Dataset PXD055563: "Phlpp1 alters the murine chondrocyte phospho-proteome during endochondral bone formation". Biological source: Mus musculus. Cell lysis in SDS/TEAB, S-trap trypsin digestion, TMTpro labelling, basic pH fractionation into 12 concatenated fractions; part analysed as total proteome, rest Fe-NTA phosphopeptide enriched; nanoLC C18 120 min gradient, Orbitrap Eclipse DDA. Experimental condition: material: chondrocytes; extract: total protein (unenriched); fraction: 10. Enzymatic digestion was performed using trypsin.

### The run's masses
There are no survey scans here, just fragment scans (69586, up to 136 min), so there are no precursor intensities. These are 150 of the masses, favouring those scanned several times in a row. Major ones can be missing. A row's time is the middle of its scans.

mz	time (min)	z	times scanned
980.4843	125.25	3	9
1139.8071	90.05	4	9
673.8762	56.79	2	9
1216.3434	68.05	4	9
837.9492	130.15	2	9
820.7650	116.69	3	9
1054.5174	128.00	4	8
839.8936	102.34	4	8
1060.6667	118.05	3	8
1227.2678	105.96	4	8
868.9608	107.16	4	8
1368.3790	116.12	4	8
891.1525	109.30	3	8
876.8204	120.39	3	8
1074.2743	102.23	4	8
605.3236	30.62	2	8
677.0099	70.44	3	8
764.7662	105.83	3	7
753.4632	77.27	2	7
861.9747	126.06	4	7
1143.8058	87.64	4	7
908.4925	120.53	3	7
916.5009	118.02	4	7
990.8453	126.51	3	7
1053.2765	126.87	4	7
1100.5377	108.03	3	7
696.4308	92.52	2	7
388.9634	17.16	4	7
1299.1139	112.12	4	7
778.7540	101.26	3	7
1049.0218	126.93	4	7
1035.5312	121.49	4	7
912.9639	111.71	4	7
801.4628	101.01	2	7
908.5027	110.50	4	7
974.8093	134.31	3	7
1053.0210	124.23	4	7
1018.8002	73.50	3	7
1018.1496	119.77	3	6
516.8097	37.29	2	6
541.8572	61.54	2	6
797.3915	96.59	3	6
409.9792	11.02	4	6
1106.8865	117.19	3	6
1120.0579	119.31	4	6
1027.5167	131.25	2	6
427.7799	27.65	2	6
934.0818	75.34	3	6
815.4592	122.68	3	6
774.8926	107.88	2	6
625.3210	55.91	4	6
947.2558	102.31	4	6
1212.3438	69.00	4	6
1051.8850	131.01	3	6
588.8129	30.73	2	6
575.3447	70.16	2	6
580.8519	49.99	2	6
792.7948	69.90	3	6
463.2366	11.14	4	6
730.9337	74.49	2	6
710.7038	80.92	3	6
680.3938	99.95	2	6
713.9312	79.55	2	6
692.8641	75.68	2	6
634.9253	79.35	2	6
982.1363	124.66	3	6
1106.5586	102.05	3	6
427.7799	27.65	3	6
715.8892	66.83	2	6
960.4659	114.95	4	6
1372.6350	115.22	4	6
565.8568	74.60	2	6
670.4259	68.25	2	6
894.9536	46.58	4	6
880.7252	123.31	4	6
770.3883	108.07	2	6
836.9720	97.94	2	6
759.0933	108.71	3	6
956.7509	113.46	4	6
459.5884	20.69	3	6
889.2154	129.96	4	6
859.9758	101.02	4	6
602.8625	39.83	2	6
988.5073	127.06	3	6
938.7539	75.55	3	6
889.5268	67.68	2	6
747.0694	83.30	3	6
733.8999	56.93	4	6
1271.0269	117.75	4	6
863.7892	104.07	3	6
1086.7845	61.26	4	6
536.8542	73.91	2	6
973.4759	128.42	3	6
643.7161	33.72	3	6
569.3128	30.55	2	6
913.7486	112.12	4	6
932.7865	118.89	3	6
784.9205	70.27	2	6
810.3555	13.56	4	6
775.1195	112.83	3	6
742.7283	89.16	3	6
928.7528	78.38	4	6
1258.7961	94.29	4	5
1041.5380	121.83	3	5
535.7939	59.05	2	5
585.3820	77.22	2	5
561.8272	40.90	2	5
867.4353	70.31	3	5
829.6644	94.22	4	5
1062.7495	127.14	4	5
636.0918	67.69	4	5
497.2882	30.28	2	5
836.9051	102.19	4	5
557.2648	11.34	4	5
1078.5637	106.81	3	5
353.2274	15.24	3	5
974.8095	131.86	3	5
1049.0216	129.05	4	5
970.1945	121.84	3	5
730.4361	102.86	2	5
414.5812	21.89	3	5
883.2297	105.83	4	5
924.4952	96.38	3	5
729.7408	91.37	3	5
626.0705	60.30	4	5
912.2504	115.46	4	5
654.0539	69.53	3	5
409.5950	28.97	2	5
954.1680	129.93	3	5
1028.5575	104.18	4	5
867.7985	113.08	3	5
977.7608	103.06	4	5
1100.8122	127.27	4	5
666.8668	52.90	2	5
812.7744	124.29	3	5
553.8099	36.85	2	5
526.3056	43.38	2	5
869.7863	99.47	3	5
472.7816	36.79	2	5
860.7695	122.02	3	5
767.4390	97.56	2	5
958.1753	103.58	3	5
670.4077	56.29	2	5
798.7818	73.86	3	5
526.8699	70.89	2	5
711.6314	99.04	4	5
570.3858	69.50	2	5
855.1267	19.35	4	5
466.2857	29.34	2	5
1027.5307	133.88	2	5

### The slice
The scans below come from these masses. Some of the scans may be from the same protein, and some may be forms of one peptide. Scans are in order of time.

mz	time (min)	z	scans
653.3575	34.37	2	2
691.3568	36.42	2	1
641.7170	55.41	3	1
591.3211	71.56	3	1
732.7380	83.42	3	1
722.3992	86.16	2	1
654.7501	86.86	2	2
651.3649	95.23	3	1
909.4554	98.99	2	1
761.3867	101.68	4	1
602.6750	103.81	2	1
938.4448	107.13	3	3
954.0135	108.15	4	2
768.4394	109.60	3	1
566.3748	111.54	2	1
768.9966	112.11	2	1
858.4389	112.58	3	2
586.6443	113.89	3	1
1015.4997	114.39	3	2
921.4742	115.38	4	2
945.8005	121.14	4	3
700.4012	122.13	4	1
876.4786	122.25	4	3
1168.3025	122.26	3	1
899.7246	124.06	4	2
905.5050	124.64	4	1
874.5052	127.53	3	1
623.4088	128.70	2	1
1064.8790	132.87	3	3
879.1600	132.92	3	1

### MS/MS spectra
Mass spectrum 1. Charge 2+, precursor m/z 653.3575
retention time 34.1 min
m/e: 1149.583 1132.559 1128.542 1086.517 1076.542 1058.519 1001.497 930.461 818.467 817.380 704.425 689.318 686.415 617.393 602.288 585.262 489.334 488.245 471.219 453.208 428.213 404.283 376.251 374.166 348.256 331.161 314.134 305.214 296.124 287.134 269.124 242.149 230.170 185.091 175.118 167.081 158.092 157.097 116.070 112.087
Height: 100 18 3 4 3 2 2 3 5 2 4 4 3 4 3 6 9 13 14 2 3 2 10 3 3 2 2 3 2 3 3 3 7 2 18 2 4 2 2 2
Suggested sequence: (tmtpro)-ALQSNPSER, near certain
What each peak is: 112.087 [imm(R-NH3)], 158.092 [y1-NH3], 175.118 [y1], 287.134 [y2-NH3], 296.124 [int(PSE-H2O)], 305.214 [cleaved tag], 314.134 [int(PSE)], 348.256 [a1], 374.166 [y3-NH3], 376.251 [b1], 471.219 [y4-NH3], 488.245 [y4], 489.334 [b2], 585.262 [y5-NH3], 602.288 [y5], 617.393 [b3], 686.415 [b4-H2O], 689.318 [y6], 704.425 [b4], 817.380 [y7], 818.467 [b5], 930.461 [y8]

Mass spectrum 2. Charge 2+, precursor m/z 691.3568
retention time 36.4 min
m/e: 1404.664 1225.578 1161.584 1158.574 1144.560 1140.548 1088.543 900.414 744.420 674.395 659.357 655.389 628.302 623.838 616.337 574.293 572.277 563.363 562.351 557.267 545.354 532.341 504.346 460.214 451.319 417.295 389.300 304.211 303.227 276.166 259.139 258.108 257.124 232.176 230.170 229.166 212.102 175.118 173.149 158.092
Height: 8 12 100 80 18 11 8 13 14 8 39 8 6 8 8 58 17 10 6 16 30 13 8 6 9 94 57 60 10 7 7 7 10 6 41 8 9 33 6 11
Suggested sequence: (tmtpro)-LNM(ox)EPNSTR, near certain
What each peak is: 158.092 [y1-NH3], 175.118 [y1], 259.139 [y2-NH3], 276.166 [y2], 460.214 [y4-NH3], 504.346 [a2], 532.341 [b2], 557.267 [y5-NH3], 574.293 [y5], 659.357 [precursor-CH4SO 2+], 744.420 [b4-CH4SO], 900.414 [y8-CH4SO], 1088.543 [b7-H2O]

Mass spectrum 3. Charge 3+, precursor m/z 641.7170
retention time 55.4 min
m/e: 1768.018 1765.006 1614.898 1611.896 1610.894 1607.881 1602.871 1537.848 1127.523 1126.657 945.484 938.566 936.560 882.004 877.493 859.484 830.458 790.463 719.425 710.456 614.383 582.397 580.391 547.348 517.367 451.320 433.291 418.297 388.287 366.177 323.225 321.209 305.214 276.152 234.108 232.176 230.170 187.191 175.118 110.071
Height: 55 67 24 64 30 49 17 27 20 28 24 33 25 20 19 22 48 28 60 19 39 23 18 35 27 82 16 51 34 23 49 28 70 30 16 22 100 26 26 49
Suggested sequence: (tmtpro)-K(tmtpro)QLDSEYK(tmtpro), near certain
What each peak is: 305.214 [cleaved tag], 433.291 [b2 2+], 451.320 [y1], 547.348 [b4 2+], 614.383 [y2], 830.458 [y4], 945.484 [y5]

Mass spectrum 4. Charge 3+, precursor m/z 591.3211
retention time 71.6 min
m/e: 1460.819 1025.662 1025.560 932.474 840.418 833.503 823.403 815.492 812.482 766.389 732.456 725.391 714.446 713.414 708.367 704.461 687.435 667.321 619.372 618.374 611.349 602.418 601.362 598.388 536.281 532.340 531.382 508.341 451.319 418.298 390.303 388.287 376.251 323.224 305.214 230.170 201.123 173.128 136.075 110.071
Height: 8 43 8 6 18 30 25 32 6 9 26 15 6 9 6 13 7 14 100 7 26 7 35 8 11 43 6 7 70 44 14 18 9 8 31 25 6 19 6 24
Suggested sequence: (tmtpro)-AC(cam)MVGHVDFK(tmtpro), near certain
What each peak is: 110.071 [imm(H)], 305.214 [cleaved tag], 376.251 [b1], 451.319 [y1], 536.281 [b2], 598.388 [y2], 667.321 [b3], 713.414 [y3], 766.389 [b4], 812.482 [y4]
Likely co-fragmented peptide: (tmtpro)-INSITVDNC(cam)K(tmtpro), 3+, precursor 591.33. Ions: 532.340 [b2], 611.349 [y2], 619.372 [b3], 725.391 [y3], 732.456 [b4], 833.503 [b5], 840.418 [y4]

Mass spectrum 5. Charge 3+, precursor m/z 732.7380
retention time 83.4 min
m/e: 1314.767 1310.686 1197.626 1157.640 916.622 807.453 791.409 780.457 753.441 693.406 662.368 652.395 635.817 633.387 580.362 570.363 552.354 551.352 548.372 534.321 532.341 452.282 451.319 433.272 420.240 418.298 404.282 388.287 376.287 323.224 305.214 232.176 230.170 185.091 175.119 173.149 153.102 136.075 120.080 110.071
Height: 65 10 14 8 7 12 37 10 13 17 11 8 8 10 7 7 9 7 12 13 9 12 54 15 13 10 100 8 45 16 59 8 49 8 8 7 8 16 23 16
Suggested sequence: (tmtpro)-DLEELGANPSLTNSK(tmtpro), very likely
What each peak is: 305.214 [cleaved tag], 420.240 [b1], 451.319 [y1], 652.395 [y3], 662.368 [b3], 753.441 [y4], 791.409 [b4]

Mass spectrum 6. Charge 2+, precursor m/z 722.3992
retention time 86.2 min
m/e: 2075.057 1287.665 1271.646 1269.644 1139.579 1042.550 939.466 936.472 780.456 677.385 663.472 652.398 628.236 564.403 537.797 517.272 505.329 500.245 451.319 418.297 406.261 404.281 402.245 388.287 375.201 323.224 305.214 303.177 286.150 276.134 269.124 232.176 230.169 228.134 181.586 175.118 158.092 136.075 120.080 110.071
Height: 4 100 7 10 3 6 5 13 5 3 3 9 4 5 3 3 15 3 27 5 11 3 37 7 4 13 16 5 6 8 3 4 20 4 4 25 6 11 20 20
Suggested sequence: (tmtpro)-TVFQFDVQR, near certain
What each peak is: 120.080 [imm(F)], 158.092 [y1-NH3], 175.118 [y1], 286.150 [y2-NH3], 303.177 [y2], 305.214 [cleaved tag], 375.201 [int(VFQ)], 402.245 [y3], 406.261 [b1], 500.245 [y4-NH3], 505.329 [b2], 517.272 [y4], 652.398 [b3], 780.456 [b4], 939.466 [y7], 1042.550 [b6]

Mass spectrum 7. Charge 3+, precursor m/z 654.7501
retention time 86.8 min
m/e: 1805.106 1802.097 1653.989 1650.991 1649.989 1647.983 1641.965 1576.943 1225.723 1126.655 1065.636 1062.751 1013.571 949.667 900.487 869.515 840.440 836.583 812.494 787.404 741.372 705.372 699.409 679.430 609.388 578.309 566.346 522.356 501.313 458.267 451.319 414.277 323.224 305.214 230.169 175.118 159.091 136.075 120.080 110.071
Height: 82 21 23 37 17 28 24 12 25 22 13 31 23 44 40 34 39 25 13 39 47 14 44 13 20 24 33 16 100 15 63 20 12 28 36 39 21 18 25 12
Suggested sequence: (tmtpro)-K(tmtpro)VLIIGGGDGGVLR, near certain
What each peak is: 175.118 [y1], 305.214 [cleaved tag], 501.313 [y5], 787.404 [y9], 836.583 [b2], 900.487 [y10], 949.667 [b3], 1013.571 [y11], 1062.751 [b4], 1126.655 [y12], 1225.723 [y13]
Likely co-fragmented peptide: (tmtpro)-SADYVVTGAWSAK(tmtpro), 3+, precursor 655.03. Ions: 451.319 [y1], 522.356 [y2], 578.309 [b3], 609.388 [y3], 741.372 [b4], 840.440 [b5]

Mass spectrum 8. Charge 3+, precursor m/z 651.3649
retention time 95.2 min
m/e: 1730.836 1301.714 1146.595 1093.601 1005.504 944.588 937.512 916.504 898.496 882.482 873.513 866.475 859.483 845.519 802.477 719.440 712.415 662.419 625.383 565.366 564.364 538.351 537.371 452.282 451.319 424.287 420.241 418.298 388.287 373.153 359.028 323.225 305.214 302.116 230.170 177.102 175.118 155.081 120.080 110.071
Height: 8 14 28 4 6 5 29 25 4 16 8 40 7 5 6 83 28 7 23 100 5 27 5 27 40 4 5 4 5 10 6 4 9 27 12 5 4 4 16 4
Suggested sequence: (tmtpro)-FLPGM(ox)AVGFSSSK(tmtpro), near certain
What each peak is: 120.080 [imm(F)], 155.081 [int(PG)], 302.116 [int(PGM(ox))], 305.214 [cleaved tag], 373.153 [int(PGM(ox)A)], 424.287 [a1], 451.319 [y1], 452.282 [b1], 537.371 [a2], 538.351 [y2], 565.366 [b2], 625.383 [y3], 662.419 [b3], 712.415 [y4], 719.440 [b4], 802.477 [b5-CH4SO], 859.483 [y5], 866.475 [b5], 873.513 [b6-CH4SO], 898.496 [y6-H2O], 916.504 [y6], 937.512 [b6], 1093.601 [b8]

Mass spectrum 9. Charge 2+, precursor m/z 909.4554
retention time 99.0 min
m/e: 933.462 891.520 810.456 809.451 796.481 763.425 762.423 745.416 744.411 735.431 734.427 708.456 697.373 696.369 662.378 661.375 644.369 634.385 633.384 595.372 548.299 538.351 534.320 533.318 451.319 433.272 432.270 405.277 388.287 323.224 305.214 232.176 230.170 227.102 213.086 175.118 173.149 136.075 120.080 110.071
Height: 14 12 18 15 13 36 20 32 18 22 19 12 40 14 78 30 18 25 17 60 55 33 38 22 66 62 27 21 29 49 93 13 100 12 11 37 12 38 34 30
Suggested sequence: unassigned

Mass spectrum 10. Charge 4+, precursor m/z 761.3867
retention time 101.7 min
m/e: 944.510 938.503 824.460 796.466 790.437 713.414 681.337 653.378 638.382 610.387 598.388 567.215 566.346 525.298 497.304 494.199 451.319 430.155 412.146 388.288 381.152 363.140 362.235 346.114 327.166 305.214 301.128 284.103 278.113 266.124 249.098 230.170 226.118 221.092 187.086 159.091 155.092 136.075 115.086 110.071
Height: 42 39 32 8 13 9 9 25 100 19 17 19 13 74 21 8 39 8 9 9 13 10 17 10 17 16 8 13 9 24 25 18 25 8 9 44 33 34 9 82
Suggested sequence: (tmtpro)-GYIWNYGAIPQTWEDPGHSDK(tmtpro), near certain
What each peak is: 110.071 [imm(H)], 136.075 [imm(Y)], 159.091 [imm(W)], 221.092 [int(YG)], 226.118 [int(PQ)], 278.113 [int(NY)], 301.128 [int(WN)], 305.214 [cleaved tag], 327.166 [int(PQT)], 362.235 [b1], 451.319 [y1], 494.199 [int(PGHSD)], 497.304 [a2], 525.298 [b2], 566.346 [y2], 610.387 [a3], 638.382 [b3], 653.378 [y3], 790.437 [y4], 796.466 [a4], 824.460 [b4], 938.503 [b5], 944.510 [y6]

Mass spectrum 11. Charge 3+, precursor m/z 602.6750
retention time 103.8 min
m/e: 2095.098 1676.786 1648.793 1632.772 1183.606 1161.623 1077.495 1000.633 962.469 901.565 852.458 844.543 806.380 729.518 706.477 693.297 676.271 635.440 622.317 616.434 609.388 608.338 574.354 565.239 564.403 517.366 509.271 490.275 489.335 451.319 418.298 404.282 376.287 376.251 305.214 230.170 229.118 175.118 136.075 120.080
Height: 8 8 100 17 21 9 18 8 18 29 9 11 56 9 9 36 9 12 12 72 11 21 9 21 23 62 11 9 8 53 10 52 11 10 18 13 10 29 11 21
Suggested sequence: (tmtpro)-VLVLDGVIQC(cam)TER, near certain
What each peak is: 175.118 [y1], 229.118 [int(LD)], 305.214 [cleaved tag], 376.287 [a1], 404.282 [b1], 517.366 [b2], 565.239 [y4], 616.434 [b3], 676.271 [y5-NH3], 693.297 [y5], 729.518 [b4], 806.380 [y6], 844.543 [b5], 901.565 [b6], 962.469 [y8], 1000.633 [b7], 1077.495 [y9]

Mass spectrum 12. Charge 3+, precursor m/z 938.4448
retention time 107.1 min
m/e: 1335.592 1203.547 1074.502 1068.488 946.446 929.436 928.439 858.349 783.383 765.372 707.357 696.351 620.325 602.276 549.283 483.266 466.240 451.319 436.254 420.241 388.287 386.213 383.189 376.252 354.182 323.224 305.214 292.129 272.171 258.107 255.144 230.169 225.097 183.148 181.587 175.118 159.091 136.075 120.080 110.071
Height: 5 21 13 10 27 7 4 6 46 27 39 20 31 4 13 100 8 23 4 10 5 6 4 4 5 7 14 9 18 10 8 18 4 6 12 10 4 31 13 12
Suggested sequence: (tmtpro)-DEFSYQEMIANLPLC(triox)SHPNPR, very likely
What each peak is: 110.071 [imm(H)], 120.080 [imm(F)], 136.075 [imm(Y)], 175.118 [y1], 225.097 [int(SH)], 255.144 [y2-NH3], 258.107 [int(QE)], 272.171 [y2], 292.129 [int(YQ)], 305.214 [cleaved tag], 354.182 [y6 2+], 386.213 [y3], 420.241 [b1], 466.240 [y4-NH3], 483.266 [y4], 549.283 [b2], 620.325 [y5], 696.351 [b3], 707.357 [y6], 765.372 [b4-H2O], 783.383 [b4], 858.349 [y7], 928.439 [b5-H2O], 946.446 [b5], 1068.488 [y9], 1074.502 [b6], 1203.547 [b7]

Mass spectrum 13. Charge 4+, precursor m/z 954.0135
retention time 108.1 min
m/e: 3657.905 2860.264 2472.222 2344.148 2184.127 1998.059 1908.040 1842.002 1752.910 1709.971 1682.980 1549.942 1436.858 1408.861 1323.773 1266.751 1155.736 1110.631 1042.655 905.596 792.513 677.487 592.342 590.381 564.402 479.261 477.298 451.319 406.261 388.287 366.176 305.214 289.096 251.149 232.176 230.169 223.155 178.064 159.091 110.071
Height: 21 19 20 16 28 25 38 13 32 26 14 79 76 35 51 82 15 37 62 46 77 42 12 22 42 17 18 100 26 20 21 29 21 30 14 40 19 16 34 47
Suggested sequence: (tmtpro)-TALK(tmtpro)EDGILC(cam)C(cam)QGEC(cam)QWLHLDLIK(tmtpro), near certain
What each peak is: 110.071 [imm(H)], 159.091 [imm(W)], 223.155 [int(LH-CO)], 251.149 [int(LH)], 289.096 [int(C(cam)Q)], 305.214 [cleaved tag], 366.176 [int(HLD)], 406.261 [b1], 451.319 [y1], 477.298 [b2], 479.261 [int(LHLD)], 564.402 [y2], 590.381 [b3], 677.487 [y3], 792.513 [y4], 905.596 [y5], 1042.655 [y6], 1155.736 [y7], 1266.751 [b6], 1323.773 [b7], 1408.861 [a8], 1436.858 [b8], 1549.942 [b9], 1709.971 [b10], 1998.059 [b12], 2184.127 [b14], 2344.148 [b15], 2472.222 [b16]

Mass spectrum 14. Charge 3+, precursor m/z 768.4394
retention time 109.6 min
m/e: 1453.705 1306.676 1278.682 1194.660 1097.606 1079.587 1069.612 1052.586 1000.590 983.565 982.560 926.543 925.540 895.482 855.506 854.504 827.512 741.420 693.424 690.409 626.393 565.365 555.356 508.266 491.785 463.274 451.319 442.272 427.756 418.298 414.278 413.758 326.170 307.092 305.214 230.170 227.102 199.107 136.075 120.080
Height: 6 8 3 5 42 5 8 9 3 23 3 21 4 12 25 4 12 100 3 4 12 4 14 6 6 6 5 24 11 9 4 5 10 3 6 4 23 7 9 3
Suggested sequence: (tmtpro)-LK(tmtpro)PGYLEATVDWFR, toss-up
What each peak is: 120.080 [imm(F)], 136.075 [imm(Y)], 305.214 [cleaved tag], 418.298 [b1], 508.266 [y3], 982.560 [b12-H2O 2+], 1453.705 [y12]

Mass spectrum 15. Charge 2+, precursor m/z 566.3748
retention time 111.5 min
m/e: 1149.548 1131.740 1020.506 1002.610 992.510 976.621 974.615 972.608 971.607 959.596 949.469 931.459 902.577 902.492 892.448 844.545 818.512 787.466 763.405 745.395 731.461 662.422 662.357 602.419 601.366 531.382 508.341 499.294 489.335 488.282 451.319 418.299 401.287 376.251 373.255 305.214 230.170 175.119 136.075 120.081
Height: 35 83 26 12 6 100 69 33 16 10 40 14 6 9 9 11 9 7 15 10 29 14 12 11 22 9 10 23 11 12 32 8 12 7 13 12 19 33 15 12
Suggested sequence: (tmtpro)-ALLELLR, very likely
What each peak is: 175.119 [y1], 305.214 [cleaved tag], 376.251 [b1], 401.287 [y3], 489.335 [b2], 602.419 [b3], 731.461 [b4], 844.545 [b5], 1131.740 [precursor]

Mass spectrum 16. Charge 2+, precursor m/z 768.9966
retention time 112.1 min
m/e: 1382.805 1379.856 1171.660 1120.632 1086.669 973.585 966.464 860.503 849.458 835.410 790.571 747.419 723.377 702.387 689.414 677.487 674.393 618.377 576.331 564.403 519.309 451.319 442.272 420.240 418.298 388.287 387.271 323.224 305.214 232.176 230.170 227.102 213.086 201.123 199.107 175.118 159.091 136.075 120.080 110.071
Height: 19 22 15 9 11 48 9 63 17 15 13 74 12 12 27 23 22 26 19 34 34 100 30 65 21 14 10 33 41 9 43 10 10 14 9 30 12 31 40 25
Suggested sequence: (tmtpro)-DVVELLIK(tmtpro), toss-up; else (tmtpro)-DVVELLLK(tmtpro), toss-up
The sequence fits with Ile and with Leu.
What each peak is for the leading candidate: 305.214 [cleaved tag], 420.240 [b1], 451.319 [y1], 519.309 [b2], 564.403 [y2], 618.377 [b3], 677.487 [y3], 747.419 [b4], 790.571 [y4], 860.503 [b5], 973.585 [b6], 1086.669 [b7]

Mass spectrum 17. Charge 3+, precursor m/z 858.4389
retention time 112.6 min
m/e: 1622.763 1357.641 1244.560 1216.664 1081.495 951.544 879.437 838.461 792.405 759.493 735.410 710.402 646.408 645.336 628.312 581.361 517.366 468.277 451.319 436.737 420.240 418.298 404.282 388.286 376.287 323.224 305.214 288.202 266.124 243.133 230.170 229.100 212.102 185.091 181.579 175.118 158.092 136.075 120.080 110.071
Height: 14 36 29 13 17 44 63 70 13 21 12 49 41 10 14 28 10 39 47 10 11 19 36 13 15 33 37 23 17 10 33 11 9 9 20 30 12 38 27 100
Suggested sequence: (tmtpro)-YLEQLHQLYSDSFPMELR, near certain
What each peak is: 110.071 [imm(H)], 120.080 [imm(F)], 136.075 [imm(Y)], 158.092 [y1-NH3], 175.118 [y1], 229.100 [int(PM)], 243.133 [int(LE)], 266.124 [int(HQ)], 288.202 [y2], 305.214 [cleaved tag], 468.277 [b1], 581.361 [b2], 628.312 [y5-NH3], 645.336 [y5], 710.402 [b3], 792.405 [y6], 838.461 [b4], 879.437 [y7], 951.544 [b5], 1081.495 [y9], 1216.664 [b7], 1244.560 [y10], 1357.641 [y11], 1622.763 [y13]

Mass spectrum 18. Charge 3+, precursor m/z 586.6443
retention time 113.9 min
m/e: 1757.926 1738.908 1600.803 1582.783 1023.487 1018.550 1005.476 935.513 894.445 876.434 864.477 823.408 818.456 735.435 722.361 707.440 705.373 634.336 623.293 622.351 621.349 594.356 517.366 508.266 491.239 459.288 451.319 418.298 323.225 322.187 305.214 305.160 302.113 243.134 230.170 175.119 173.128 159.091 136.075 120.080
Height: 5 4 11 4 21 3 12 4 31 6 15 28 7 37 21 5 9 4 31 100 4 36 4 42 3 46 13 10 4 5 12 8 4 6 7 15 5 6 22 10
Suggested sequence: (tmtpro)-PGYLEATVDWFR, near certain
What each peak is: 120.080 [imm(F)], 136.075 [imm(Y)], 159.091 [imm(W)], 175.119 [y1], 243.134 [int(LE)], 302.113 [int(DW)], 305.160 [y2-NH3], 305.214 [cleaved tag], 322.187 [y2], 459.288 [b2], 491.239 [y3-NH3], 508.266 [y3], 594.356 [a3], 622.351 [b3], 623.293 [y4], 707.440 [a4], 722.361 [y5], 735.435 [b4], 823.408 [y6], 864.477 [b5], 876.434 [y7-H2O], 894.445 [y7], 935.513 [b6], 1005.476 [y8-H2O], 1018.550 [b7-H2O], 1023.487 [y8], 1757.926 [precursor]

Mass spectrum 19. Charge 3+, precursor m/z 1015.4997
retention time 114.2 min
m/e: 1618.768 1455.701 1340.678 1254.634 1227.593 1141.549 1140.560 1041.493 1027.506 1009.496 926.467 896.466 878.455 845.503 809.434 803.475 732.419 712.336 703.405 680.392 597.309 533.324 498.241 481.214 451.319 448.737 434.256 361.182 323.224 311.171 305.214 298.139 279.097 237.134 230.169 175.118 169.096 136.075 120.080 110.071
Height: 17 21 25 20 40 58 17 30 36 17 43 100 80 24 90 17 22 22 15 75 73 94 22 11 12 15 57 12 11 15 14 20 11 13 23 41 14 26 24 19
Suggested sequence: (tmtpro)-EVFESMNLTAYDLSVDTLDVHADR, near certain
What each peak is: 110.071 [imm(H)], 120.080 [imm(F)], 136.075 [imm(Y)], 175.118 [y1], 237.134 [int(VH)], 279.097 [int(YD)], 305.214 [cleaved tag], 361.182 [y3], 434.256 [b1], 481.214 [y4-NH3], 498.241 [y4], 533.324 [b2], 597.309 [y5], 680.392 [b3], 712.336 [y6], 809.434 [b4], 878.455 [b5-H2O], 896.466 [b5], 926.467 [y8], 1009.496 [y18 2+], 1027.506 [b6], 1041.493 [y9], 1140.560 [y10], 1141.549 [b7], 1227.593 [y11], 1254.634 [b8], 1340.678 [y12], 1455.701 [y13], 1618.768 [y14]

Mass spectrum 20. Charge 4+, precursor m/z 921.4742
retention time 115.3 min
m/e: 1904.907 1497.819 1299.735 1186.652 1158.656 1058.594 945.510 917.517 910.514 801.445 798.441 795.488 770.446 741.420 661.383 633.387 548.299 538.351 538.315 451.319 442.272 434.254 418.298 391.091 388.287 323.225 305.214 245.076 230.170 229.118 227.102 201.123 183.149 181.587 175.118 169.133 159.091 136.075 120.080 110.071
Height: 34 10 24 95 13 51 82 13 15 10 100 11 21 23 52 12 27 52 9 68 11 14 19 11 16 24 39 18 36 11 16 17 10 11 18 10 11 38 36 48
Suggested sequence: (tmtpro)-GGELHFLQIGGTC(cam)DDIDEADILVDGSLSK(tmtpro), very likely
What each peak is: 110.071 [imm(H)], 120.080 [imm(F)], 201.123 [int(SL)], 229.118 [int(DI)], 245.076 [int(DE)], 305.214 [cleaved tag], 391.091 [int(C(cam)DD)], 451.319 [y1], 538.351 [y2], 548.299 [b3], 633.387 [a4], 661.383 [b4], 770.446 [a5], 795.488 [y5], 798.441 [b5], 910.514 [y6], 917.517 [a6], 945.510 [b6], 1058.594 [b7], 1158.656 [a8], 1186.652 [b8], 1299.735 [b9], 1904.907 [b15]

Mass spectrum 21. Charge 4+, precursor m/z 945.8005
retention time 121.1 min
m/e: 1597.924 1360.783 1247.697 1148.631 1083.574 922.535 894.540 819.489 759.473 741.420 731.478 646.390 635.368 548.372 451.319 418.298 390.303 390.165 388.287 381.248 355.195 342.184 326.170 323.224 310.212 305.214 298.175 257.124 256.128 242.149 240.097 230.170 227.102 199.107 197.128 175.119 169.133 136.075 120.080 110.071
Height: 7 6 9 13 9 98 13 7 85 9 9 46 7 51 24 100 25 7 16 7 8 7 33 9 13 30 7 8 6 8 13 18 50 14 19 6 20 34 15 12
Suggested sequence: (tmtpro)-LPMLYPEVIQQVSAPVIASTTQEK(tmtpro)PK(tmtpro), very likely
What each peak is: 136.075 [imm(Y)], 169.133 [int(PV-CO)], 197.128 [int(PV)], 199.107 [int(PE-CO)], 227.102 [int(PE)], 242.149 [int(IQ)], 256.128 [int(SAP)], 257.124 [int(QQ)], 305.214 [cleaved tag], 310.212 [int(PVI)], 326.170 [int(PEV)], 342.184 [int(PML)], 355.195 [int(VSAP)], 381.248 [int(APVI)], 390.165 [int(YPE)], 390.303 [a1], 418.298 [b1], 451.319 [y1], 548.372 [y2], 646.390 [b3], 731.478 [a4], 759.473 [b4], 894.540 [a5], 922.535 [b5], 1148.631 [b7], 1247.697 [b8], 1360.783 [b9], 1597.924 [y9]

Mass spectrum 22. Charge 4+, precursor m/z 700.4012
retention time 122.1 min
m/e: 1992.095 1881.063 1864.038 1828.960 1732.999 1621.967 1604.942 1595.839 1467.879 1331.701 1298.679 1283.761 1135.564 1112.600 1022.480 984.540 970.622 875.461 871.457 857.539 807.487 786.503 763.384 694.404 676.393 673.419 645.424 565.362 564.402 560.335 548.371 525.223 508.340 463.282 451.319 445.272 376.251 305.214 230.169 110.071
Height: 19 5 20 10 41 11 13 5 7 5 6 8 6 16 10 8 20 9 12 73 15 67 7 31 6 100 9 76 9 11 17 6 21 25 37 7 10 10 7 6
Suggested sequence: (tmtpro)-ASPLLAIGQQLAHQMQLEGGK(tmtpro), near certain
What each peak is: 110.071 [imm(H)], 305.214 [cleaved tag], 376.251 [b1], 445.272 [b2-H2O], 451.319 [y1], 463.282 [b2], 508.340 [y2], 525.223 [int(HQMQ)], 560.335 [b3], 565.362 [y3], 645.424 [a4], 673.419 [b4], 676.393 [y4-H2O], 694.404 [y4], 786.503 [b5], 807.487 [y5], 857.539 [b6], 970.622 [b7], 1283.761 [b10], 1331.701 [y9], 1467.879 [b12], 1604.942 [b13], 1732.999 [b14], 1828.960 [y14], 1864.038 [b15], 1992.095 [b16]
Likely co-fragmented peptide: (tmtpro)-HTDNVIQWLNAMDEIGLPK(tmtpro), 4+, precursor 701.38. Ions: 548.371 [y2], 871.457 [b5], 984.540 [b6], 1112.600 [b7], 1298.679 [b8]

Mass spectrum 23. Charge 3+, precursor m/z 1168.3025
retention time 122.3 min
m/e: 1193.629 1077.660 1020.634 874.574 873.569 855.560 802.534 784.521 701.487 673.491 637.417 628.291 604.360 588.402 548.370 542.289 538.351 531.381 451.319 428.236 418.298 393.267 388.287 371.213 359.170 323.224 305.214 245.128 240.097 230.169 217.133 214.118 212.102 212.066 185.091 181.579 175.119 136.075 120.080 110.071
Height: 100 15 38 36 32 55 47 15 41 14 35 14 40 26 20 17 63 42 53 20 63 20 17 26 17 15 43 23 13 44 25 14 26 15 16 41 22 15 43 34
Suggested sequence: (tmtpro)-LLGLTAFGTTSSATVNNPFLPSEDQVSK(tmtpro), very likely
What each peak is: 120.080 [imm(F)], 185.091 [int(PS)], 212.102 [int(NP)], 214.118 [int(VN)], 217.133 [int(PF-CO)], 245.128 [int(PF)], 305.214 [cleaved tag], 359.170 [int(NPF)], 418.298 [b1], 451.319 [y1], 531.381 [b2], 538.351 [y2], 588.402 [b3], 637.417 [y3], 673.491 [a4], 701.487 [b4], 784.521 [b5-H2O], 802.534 [b5], 855.560 [b6-H2O], 873.569 [b6], 1020.634 [b7], 1077.660 [b8], 1193.629 [y8]

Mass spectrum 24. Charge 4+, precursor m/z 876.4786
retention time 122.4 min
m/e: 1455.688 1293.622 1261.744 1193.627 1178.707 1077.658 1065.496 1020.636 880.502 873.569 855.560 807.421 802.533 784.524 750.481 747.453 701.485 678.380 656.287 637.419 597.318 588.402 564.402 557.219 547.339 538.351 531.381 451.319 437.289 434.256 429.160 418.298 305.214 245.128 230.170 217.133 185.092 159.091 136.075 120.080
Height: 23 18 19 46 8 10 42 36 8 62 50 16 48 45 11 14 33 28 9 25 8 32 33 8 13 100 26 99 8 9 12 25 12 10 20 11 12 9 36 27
Same neutral mass as scan 23, at another charge and at about the same time. Recurring here: that scan's b5, b6, b7, b8, y1, y2, y3 and y8.
Suggested sequence: (tmtpro)-LLGLTAFGTTSSATVNNPFLPSEDQVSK(tmtpro), near certain
What each peak is: 120.080 [imm(F)], 185.092 [int(PS)], 217.133 [int(PF-CO)], 245.128 [int(PF)], 305.214 [cleaved tag], 418.298 [b1], 429.160 [int(PSED)], 451.319 [y1], 531.381 [b2], 538.351 [y2], 557.219 [int(PSEDQ)], 588.402 [b3], 597.318 [y8 2+], 637.419 [y3], 656.287 [int(PSEDQV)], 701.485 [b4], 784.524 [b5-H2O], 802.533 [b5], 855.560 [b6-H2O], 873.569 [b6], 880.502 [y5], 1020.636 [b7], 1077.658 [b8], 1178.707 [b9], 1193.627 [y8], 1261.744 [b10-H2O]
Likely co-fragmented peptide: (tmtpro)-ELMEGSDLNYYFNWIK(tmtpro), 3+, precursor 877.45. Ions: 547.339 [b2], 564.402 [y2], 678.380 [b3], 750.481 [y3], 807.421 [b4], 1293.622 [b9]

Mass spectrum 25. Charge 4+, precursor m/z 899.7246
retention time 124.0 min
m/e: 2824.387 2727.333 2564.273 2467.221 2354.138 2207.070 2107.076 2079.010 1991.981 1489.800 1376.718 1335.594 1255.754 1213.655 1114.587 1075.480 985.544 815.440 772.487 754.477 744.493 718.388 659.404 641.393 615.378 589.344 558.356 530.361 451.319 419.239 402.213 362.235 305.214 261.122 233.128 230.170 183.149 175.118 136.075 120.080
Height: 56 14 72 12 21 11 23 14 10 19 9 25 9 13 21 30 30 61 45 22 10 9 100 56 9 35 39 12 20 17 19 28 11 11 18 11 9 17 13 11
Suggested sequence: (tmtpro)-GPVTIPYPLFQSHVEDLYVEGLPEGIPFR + a sodium ion in place of a proton (+21.982 Da) (site open), very likely
What each peak is: 120.080 [imm(F)], 136.075 [imm(Y)], 175.118 [y1], 233.128 [int(PY-CO)], 261.122 [int(PY)], 305.214 [cleaved tag], 362.235 [b1], 402.213 [y3-NH3], 419.239 [y3], 530.361 [a3], 558.356 [b3], 589.344 [y5], 641.393 [b4-H2O], 659.404 [b4], 718.388 [y6], 744.493 [a5], 754.477 [b5-H2O], 772.487 [b5], 815.440 [y7], 985.544 [y9], 1114.587 [y10], 1213.655 [y11], 1376.718 [y12], 1489.800 [y13], 1991.981 [y17], 2079.010 [y18], 2107.076 [b16], 2207.070 [y19], 2354.138 [y20], 2467.221 [y21], 2564.273 [y22], 2727.333 [y23], 2824.387 [y24]

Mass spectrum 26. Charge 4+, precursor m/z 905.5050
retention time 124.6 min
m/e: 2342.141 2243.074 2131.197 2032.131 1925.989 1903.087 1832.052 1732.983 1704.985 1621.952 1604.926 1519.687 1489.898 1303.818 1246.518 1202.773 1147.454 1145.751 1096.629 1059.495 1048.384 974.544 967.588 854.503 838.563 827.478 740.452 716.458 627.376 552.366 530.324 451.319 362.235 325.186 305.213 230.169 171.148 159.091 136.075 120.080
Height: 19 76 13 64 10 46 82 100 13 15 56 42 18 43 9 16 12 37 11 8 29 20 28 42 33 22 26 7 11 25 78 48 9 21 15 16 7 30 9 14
Suggested sequence: (tmtpro)-TK(tmtpro)PPIGTWDQVAEVLSWQFSSTTK(tmtpro), near certain
What each peak is: 120.080 [imm(F)], 159.091 [imm(W)], 305.213 [cleaved tag], 451.319 [y1], 552.366 [y2], 740.452 [y4], 827.478 [y5], 838.563 [b2], 974.544 [y6], 1145.751 [b5], 1202.773 [b6], 1303.818 [b7], 1489.898 [b8], 1604.926 [b9], 1704.985 [a10], 1732.983 [b10], 1832.052 [b11], 1903.087 [b12], 2032.131 [b13], 2131.197 [b14]

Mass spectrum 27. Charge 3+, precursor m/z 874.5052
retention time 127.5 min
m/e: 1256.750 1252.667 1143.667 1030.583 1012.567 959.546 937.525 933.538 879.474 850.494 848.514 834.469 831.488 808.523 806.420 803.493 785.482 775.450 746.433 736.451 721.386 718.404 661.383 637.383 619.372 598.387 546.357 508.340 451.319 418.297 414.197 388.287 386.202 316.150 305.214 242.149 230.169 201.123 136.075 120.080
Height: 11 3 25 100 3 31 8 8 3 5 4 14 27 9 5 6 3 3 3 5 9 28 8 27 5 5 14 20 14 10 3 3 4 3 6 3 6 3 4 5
Suggested sequence: (tmtpro)-LQN(deam)GLQALLISDLSNVEGK(tmtpro), near certain
What each peak is: 201.123 [int(IS)], 242.149 [int(LQ)], 305.214 [cleaved tag], 316.150 [int(ISD)], 414.197 [int(QN(deam)GL)], 418.297 [b1], 451.319 [y1], 508.340 [y2], 546.357 [b2], 619.372 [y3-H2O], 637.383 [y3], 661.383 [b3], 718.404 [b4], 736.451 [y4], 803.493 [a5], 831.488 [b5], 850.494 [y5], 937.525 [y6], 959.546 [b6], 1012.567 [b7-H2O], 1030.583 [b7], 1143.667 [b8], 1252.667 [y9], 1256.750 [b9]

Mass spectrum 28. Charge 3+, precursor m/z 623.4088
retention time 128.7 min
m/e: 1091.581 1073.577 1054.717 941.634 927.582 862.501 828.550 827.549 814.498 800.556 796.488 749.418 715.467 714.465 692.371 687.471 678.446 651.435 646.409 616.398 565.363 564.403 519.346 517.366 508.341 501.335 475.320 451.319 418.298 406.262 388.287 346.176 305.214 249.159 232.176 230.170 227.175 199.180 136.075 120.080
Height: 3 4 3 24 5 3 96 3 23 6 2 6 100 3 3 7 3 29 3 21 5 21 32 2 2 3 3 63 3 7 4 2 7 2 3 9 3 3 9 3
Suggested sequence: (tmtpro)-TLPVLLLYSIK(tmtpro), near certain
What each peak is: 136.075 [imm(Y)], 199.180 [int(LL-CO)], 227.175 [int(LL)], 305.214 [cleaved tag], 406.262 [b1], 451.319 [y1], 501.335 [b2-H2O], 519.346 [b2], 564.403 [y2], 616.398 [b3], 651.435 [y3], 687.471 [a4], 715.467 [b4], 796.488 [y4-H2O], 800.556 [a5], 814.498 [y4], 828.550 [b5], 927.582 [y5], 941.634 [b6], 1054.717 [b7]

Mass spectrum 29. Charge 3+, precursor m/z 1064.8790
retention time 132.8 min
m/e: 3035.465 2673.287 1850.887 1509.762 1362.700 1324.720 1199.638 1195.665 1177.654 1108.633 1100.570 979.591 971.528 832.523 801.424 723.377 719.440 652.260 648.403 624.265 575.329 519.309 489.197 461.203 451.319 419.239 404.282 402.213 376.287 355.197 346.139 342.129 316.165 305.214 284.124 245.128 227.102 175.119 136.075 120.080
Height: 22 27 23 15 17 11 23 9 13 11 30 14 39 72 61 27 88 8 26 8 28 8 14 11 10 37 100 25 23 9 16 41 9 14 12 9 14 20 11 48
Suggested sequence: (tmtpro)-VPFALFESFPEDFYVEGLPEGVPFR, near certain
What each peak is: 120.080 [imm(F)], 136.075 [imm(Y)], 175.119 [y1], 227.102 [int(PE)], 245.128 [int(PF)], 284.124 [int(PEG)], 305.214 [cleaved tag], 316.165 [int(PFA)], 342.129 [int(PED)], 376.287 [a1], 402.213 [y3-NH3], 404.282 [b1], 419.239 [y3], 461.203 [int(ESFP)], 489.197 [int(FPED)], 575.329 [y5], 648.403 [b3], 652.260 [int(PEDFY)], 719.440 [b4], 801.424 [y7], 832.523 [b5], 971.528 [y9], 979.591 [b6], 1100.570 [y10], 1108.633 [b7], 1177.654 [b8-H2O], 1195.665 [b8], 1199.638 [y11], 1324.720 [b9-H2O], 1362.700 [y12], 1509.762 [y13], 1850.887 [y16]

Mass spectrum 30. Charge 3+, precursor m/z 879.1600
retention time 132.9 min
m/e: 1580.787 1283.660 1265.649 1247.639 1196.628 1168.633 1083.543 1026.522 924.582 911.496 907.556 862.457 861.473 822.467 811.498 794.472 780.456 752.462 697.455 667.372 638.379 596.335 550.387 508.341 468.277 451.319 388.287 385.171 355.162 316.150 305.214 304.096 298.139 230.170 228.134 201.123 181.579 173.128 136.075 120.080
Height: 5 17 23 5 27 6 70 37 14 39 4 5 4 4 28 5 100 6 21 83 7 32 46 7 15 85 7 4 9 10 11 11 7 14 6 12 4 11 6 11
Suggested sequence: (tmtpro)-YQALMDGLSLDSLLNFVK(tmtpro), near certain
What each peak is: 120.080 [imm(F)], 136.075 [imm(Y)], 173.128 [int(LS-CO)], 201.123 [int(LS)], 228.134 [int(LN)], 298.139 [int(SLD-H2O)], 304.096 [int(MDG)], 305.214 [cleaved tag], 316.150 [int(SLD)], 451.319 [y1], 468.277 [b1], 550.387 [y2], 596.335 [b2], 667.372 [b3], 697.455 [y3], 752.462 [a4], 780.456 [b4], 794.472 [y4-NH3], 811.498 [y4], 907.556 [y5-NH3], 911.496 [b5], 924.582 [y5], 1026.522 [b6], 1083.543 [b7], 1168.633 [a8], 1196.628 [b8], 1265.649 [b9-H2O], 1283.660 [b9], 1580.787 [b12-H2O]

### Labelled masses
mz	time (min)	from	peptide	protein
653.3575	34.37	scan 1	(tmtpro)-ALQSNPSER	Pvr
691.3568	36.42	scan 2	(tmtpro)-LNM(ox)EPNSTR	Pvr
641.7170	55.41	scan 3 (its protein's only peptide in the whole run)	(tmtpro)-K(tmtpro)QLDSEYK(tmtpro)	Tmem19 (rests on one peptide)
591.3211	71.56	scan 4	(tmtpro)-AC(cam)MVGHVDFK(tmtpro)	Birc6
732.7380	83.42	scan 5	(tmtpro)-DLEELGANPSLTNSK(tmtpro)	Birc6
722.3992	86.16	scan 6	(tmtpro)-TVFQFDVQR	Nrdc
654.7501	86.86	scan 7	(tmtpro)-K(tmtpro)VLIIGGGDGGVLR	Srm
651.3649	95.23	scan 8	(tmtpro)-FLPGM(ox)AVGFSSSK(tmtpro)	Srm
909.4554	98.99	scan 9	unknown	-
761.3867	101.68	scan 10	(tmtpro)-GYIWNYGAIPQTWEDPGHSDK(tmtpro)	Ppa1
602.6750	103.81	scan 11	(tmtpro)-VLVLDGVIQC(cam)TER	Srm
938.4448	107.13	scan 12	(tmtpro)-DEFSYQEMIANLPLC(triox)SHPNPR	Srm
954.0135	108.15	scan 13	(tmtpro)-TALK(tmtpro)EDGILC(cam)C(cam)QGEC(cam)QWLHLDLIK(tmtpro)	Srm
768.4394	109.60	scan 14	(tmtpro)-LK(tmtpro)PGYLEATVDWFR (uncertain)	Ppa1, if the peptide is right
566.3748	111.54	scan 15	(tmtpro)-ALLELLR	Birc6 (or a close relative)
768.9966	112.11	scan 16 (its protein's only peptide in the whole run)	(tmtpro)-DVVELLIK(tmtpro) (I or L uncertain)	Mast3 (or a close relative) (rests on one peptide)
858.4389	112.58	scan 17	(tmtpro)-YLEQLHQLYSDSFPMELR	Stat3
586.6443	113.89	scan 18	(tmtpro)-PGYLEATVDWFR	Ppa1
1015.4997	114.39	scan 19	(tmtpro)-EVFESMNLTAYDLSVDTLDVHADR	Ampd2
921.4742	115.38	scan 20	(tmtpro)-GGELHFLQIGGTC(cam)DDIDEADILVDGSLSK(tmtpro)	Birc6
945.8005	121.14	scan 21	(tmtpro)-LPMLYPEVIQQVSAPVIASTTQEK(tmtpro)PK(tmtpro)	Birc6
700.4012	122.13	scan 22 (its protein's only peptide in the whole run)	(tmtpro)-ASPLLAIGQQLAHQMQLEGGK(tmtpro)	Slx9 (rests on one peptide)
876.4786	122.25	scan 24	(tmtpro)-LLGLTAFGTTSSATVNNPFLPSEDQVSK(tmtpro)	Birc6
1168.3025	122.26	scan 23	(tmtpro)-LLGLTAFGTTSSATVNNPFLPSEDQVSK(tmtpro)	Birc6
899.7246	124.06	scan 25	(tmtpro)-GPVTIPYPLFQSHVEDLYVEGLPEGIPFR with a sodium ion in place of a proton (+21.982 Da); the site is not settled	Gtf2i
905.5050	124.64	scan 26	(tmtpro)-TK(tmtpro)PPIGTWDQVAEVLSWQFSSTTK(tmtpro)	Stat3
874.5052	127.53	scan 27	(tmtpro)-LQN(deam)GLQALLISDLSNVEGK(tmtpro)	Nrdc
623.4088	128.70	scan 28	(tmtpro)-TLPVLLLYSIK(tmtpro)	Birc6
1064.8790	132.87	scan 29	(tmtpro)-VPFALFESFPEDFYVEGLPEGVPFR	Gtf2i
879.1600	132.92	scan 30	(tmtpro)-YQALMDGLSLDSLLNFVK(tmtpro)	Nrdc

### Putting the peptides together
- Scans 1 and 2: 2 peptides of Cd155 (Pvr, Q91WP1). These scans cover residues 378-386 and 400-408 of its 408 residues.
- Scans 4, 5, 15, 20, 21, 23, 24 and 28: 7 peptides of Dual E2 ubiquitin-conjugating enzyme/E3 ubiquitin-protein ligase BIRC6 (Birc6, O88738). These scans cover residues 537-551, 629-639, 962-990, 1102-1111, 3321-3348, 4111-4136 and 4418-4424 of its 4882 residues. 1 of the peptides could also come from a close relative.
- Scans 6, 27 and 30: 3 peptides of Nardilysin (Nrdc, Q8BHG1). These scans cover residues 115-133, 283-291 and 843-860 of its 1161 residues.
- Scans 7, 8, 11, 12 and 13: 5 peptides of Spermidine synthase (Srm, Q64674). These scans cover residues 62-109, 136-148 and 195-218 of its 302 residues.
- Scans 10 and 18: 2 peptides of Inorganic pyrophosphatase (Ppa1, Q9D819). These scans cover residues 89-109 and 180-191 of its 289 residues. Scan 14 may belong here too.
- Scans 17 and 26: 2 peptides of Signal transducer and activator of transcription 3 (Stat3, P42227). These scans cover residues 14-31 and 494-517 of its 770 residues.
- Scans 25 and 29: 2 peptides of General transcription factor II-I (Gtf2i, Q9ESZ8). These scans cover residues 381-409 and 757-781 of its 998 residues.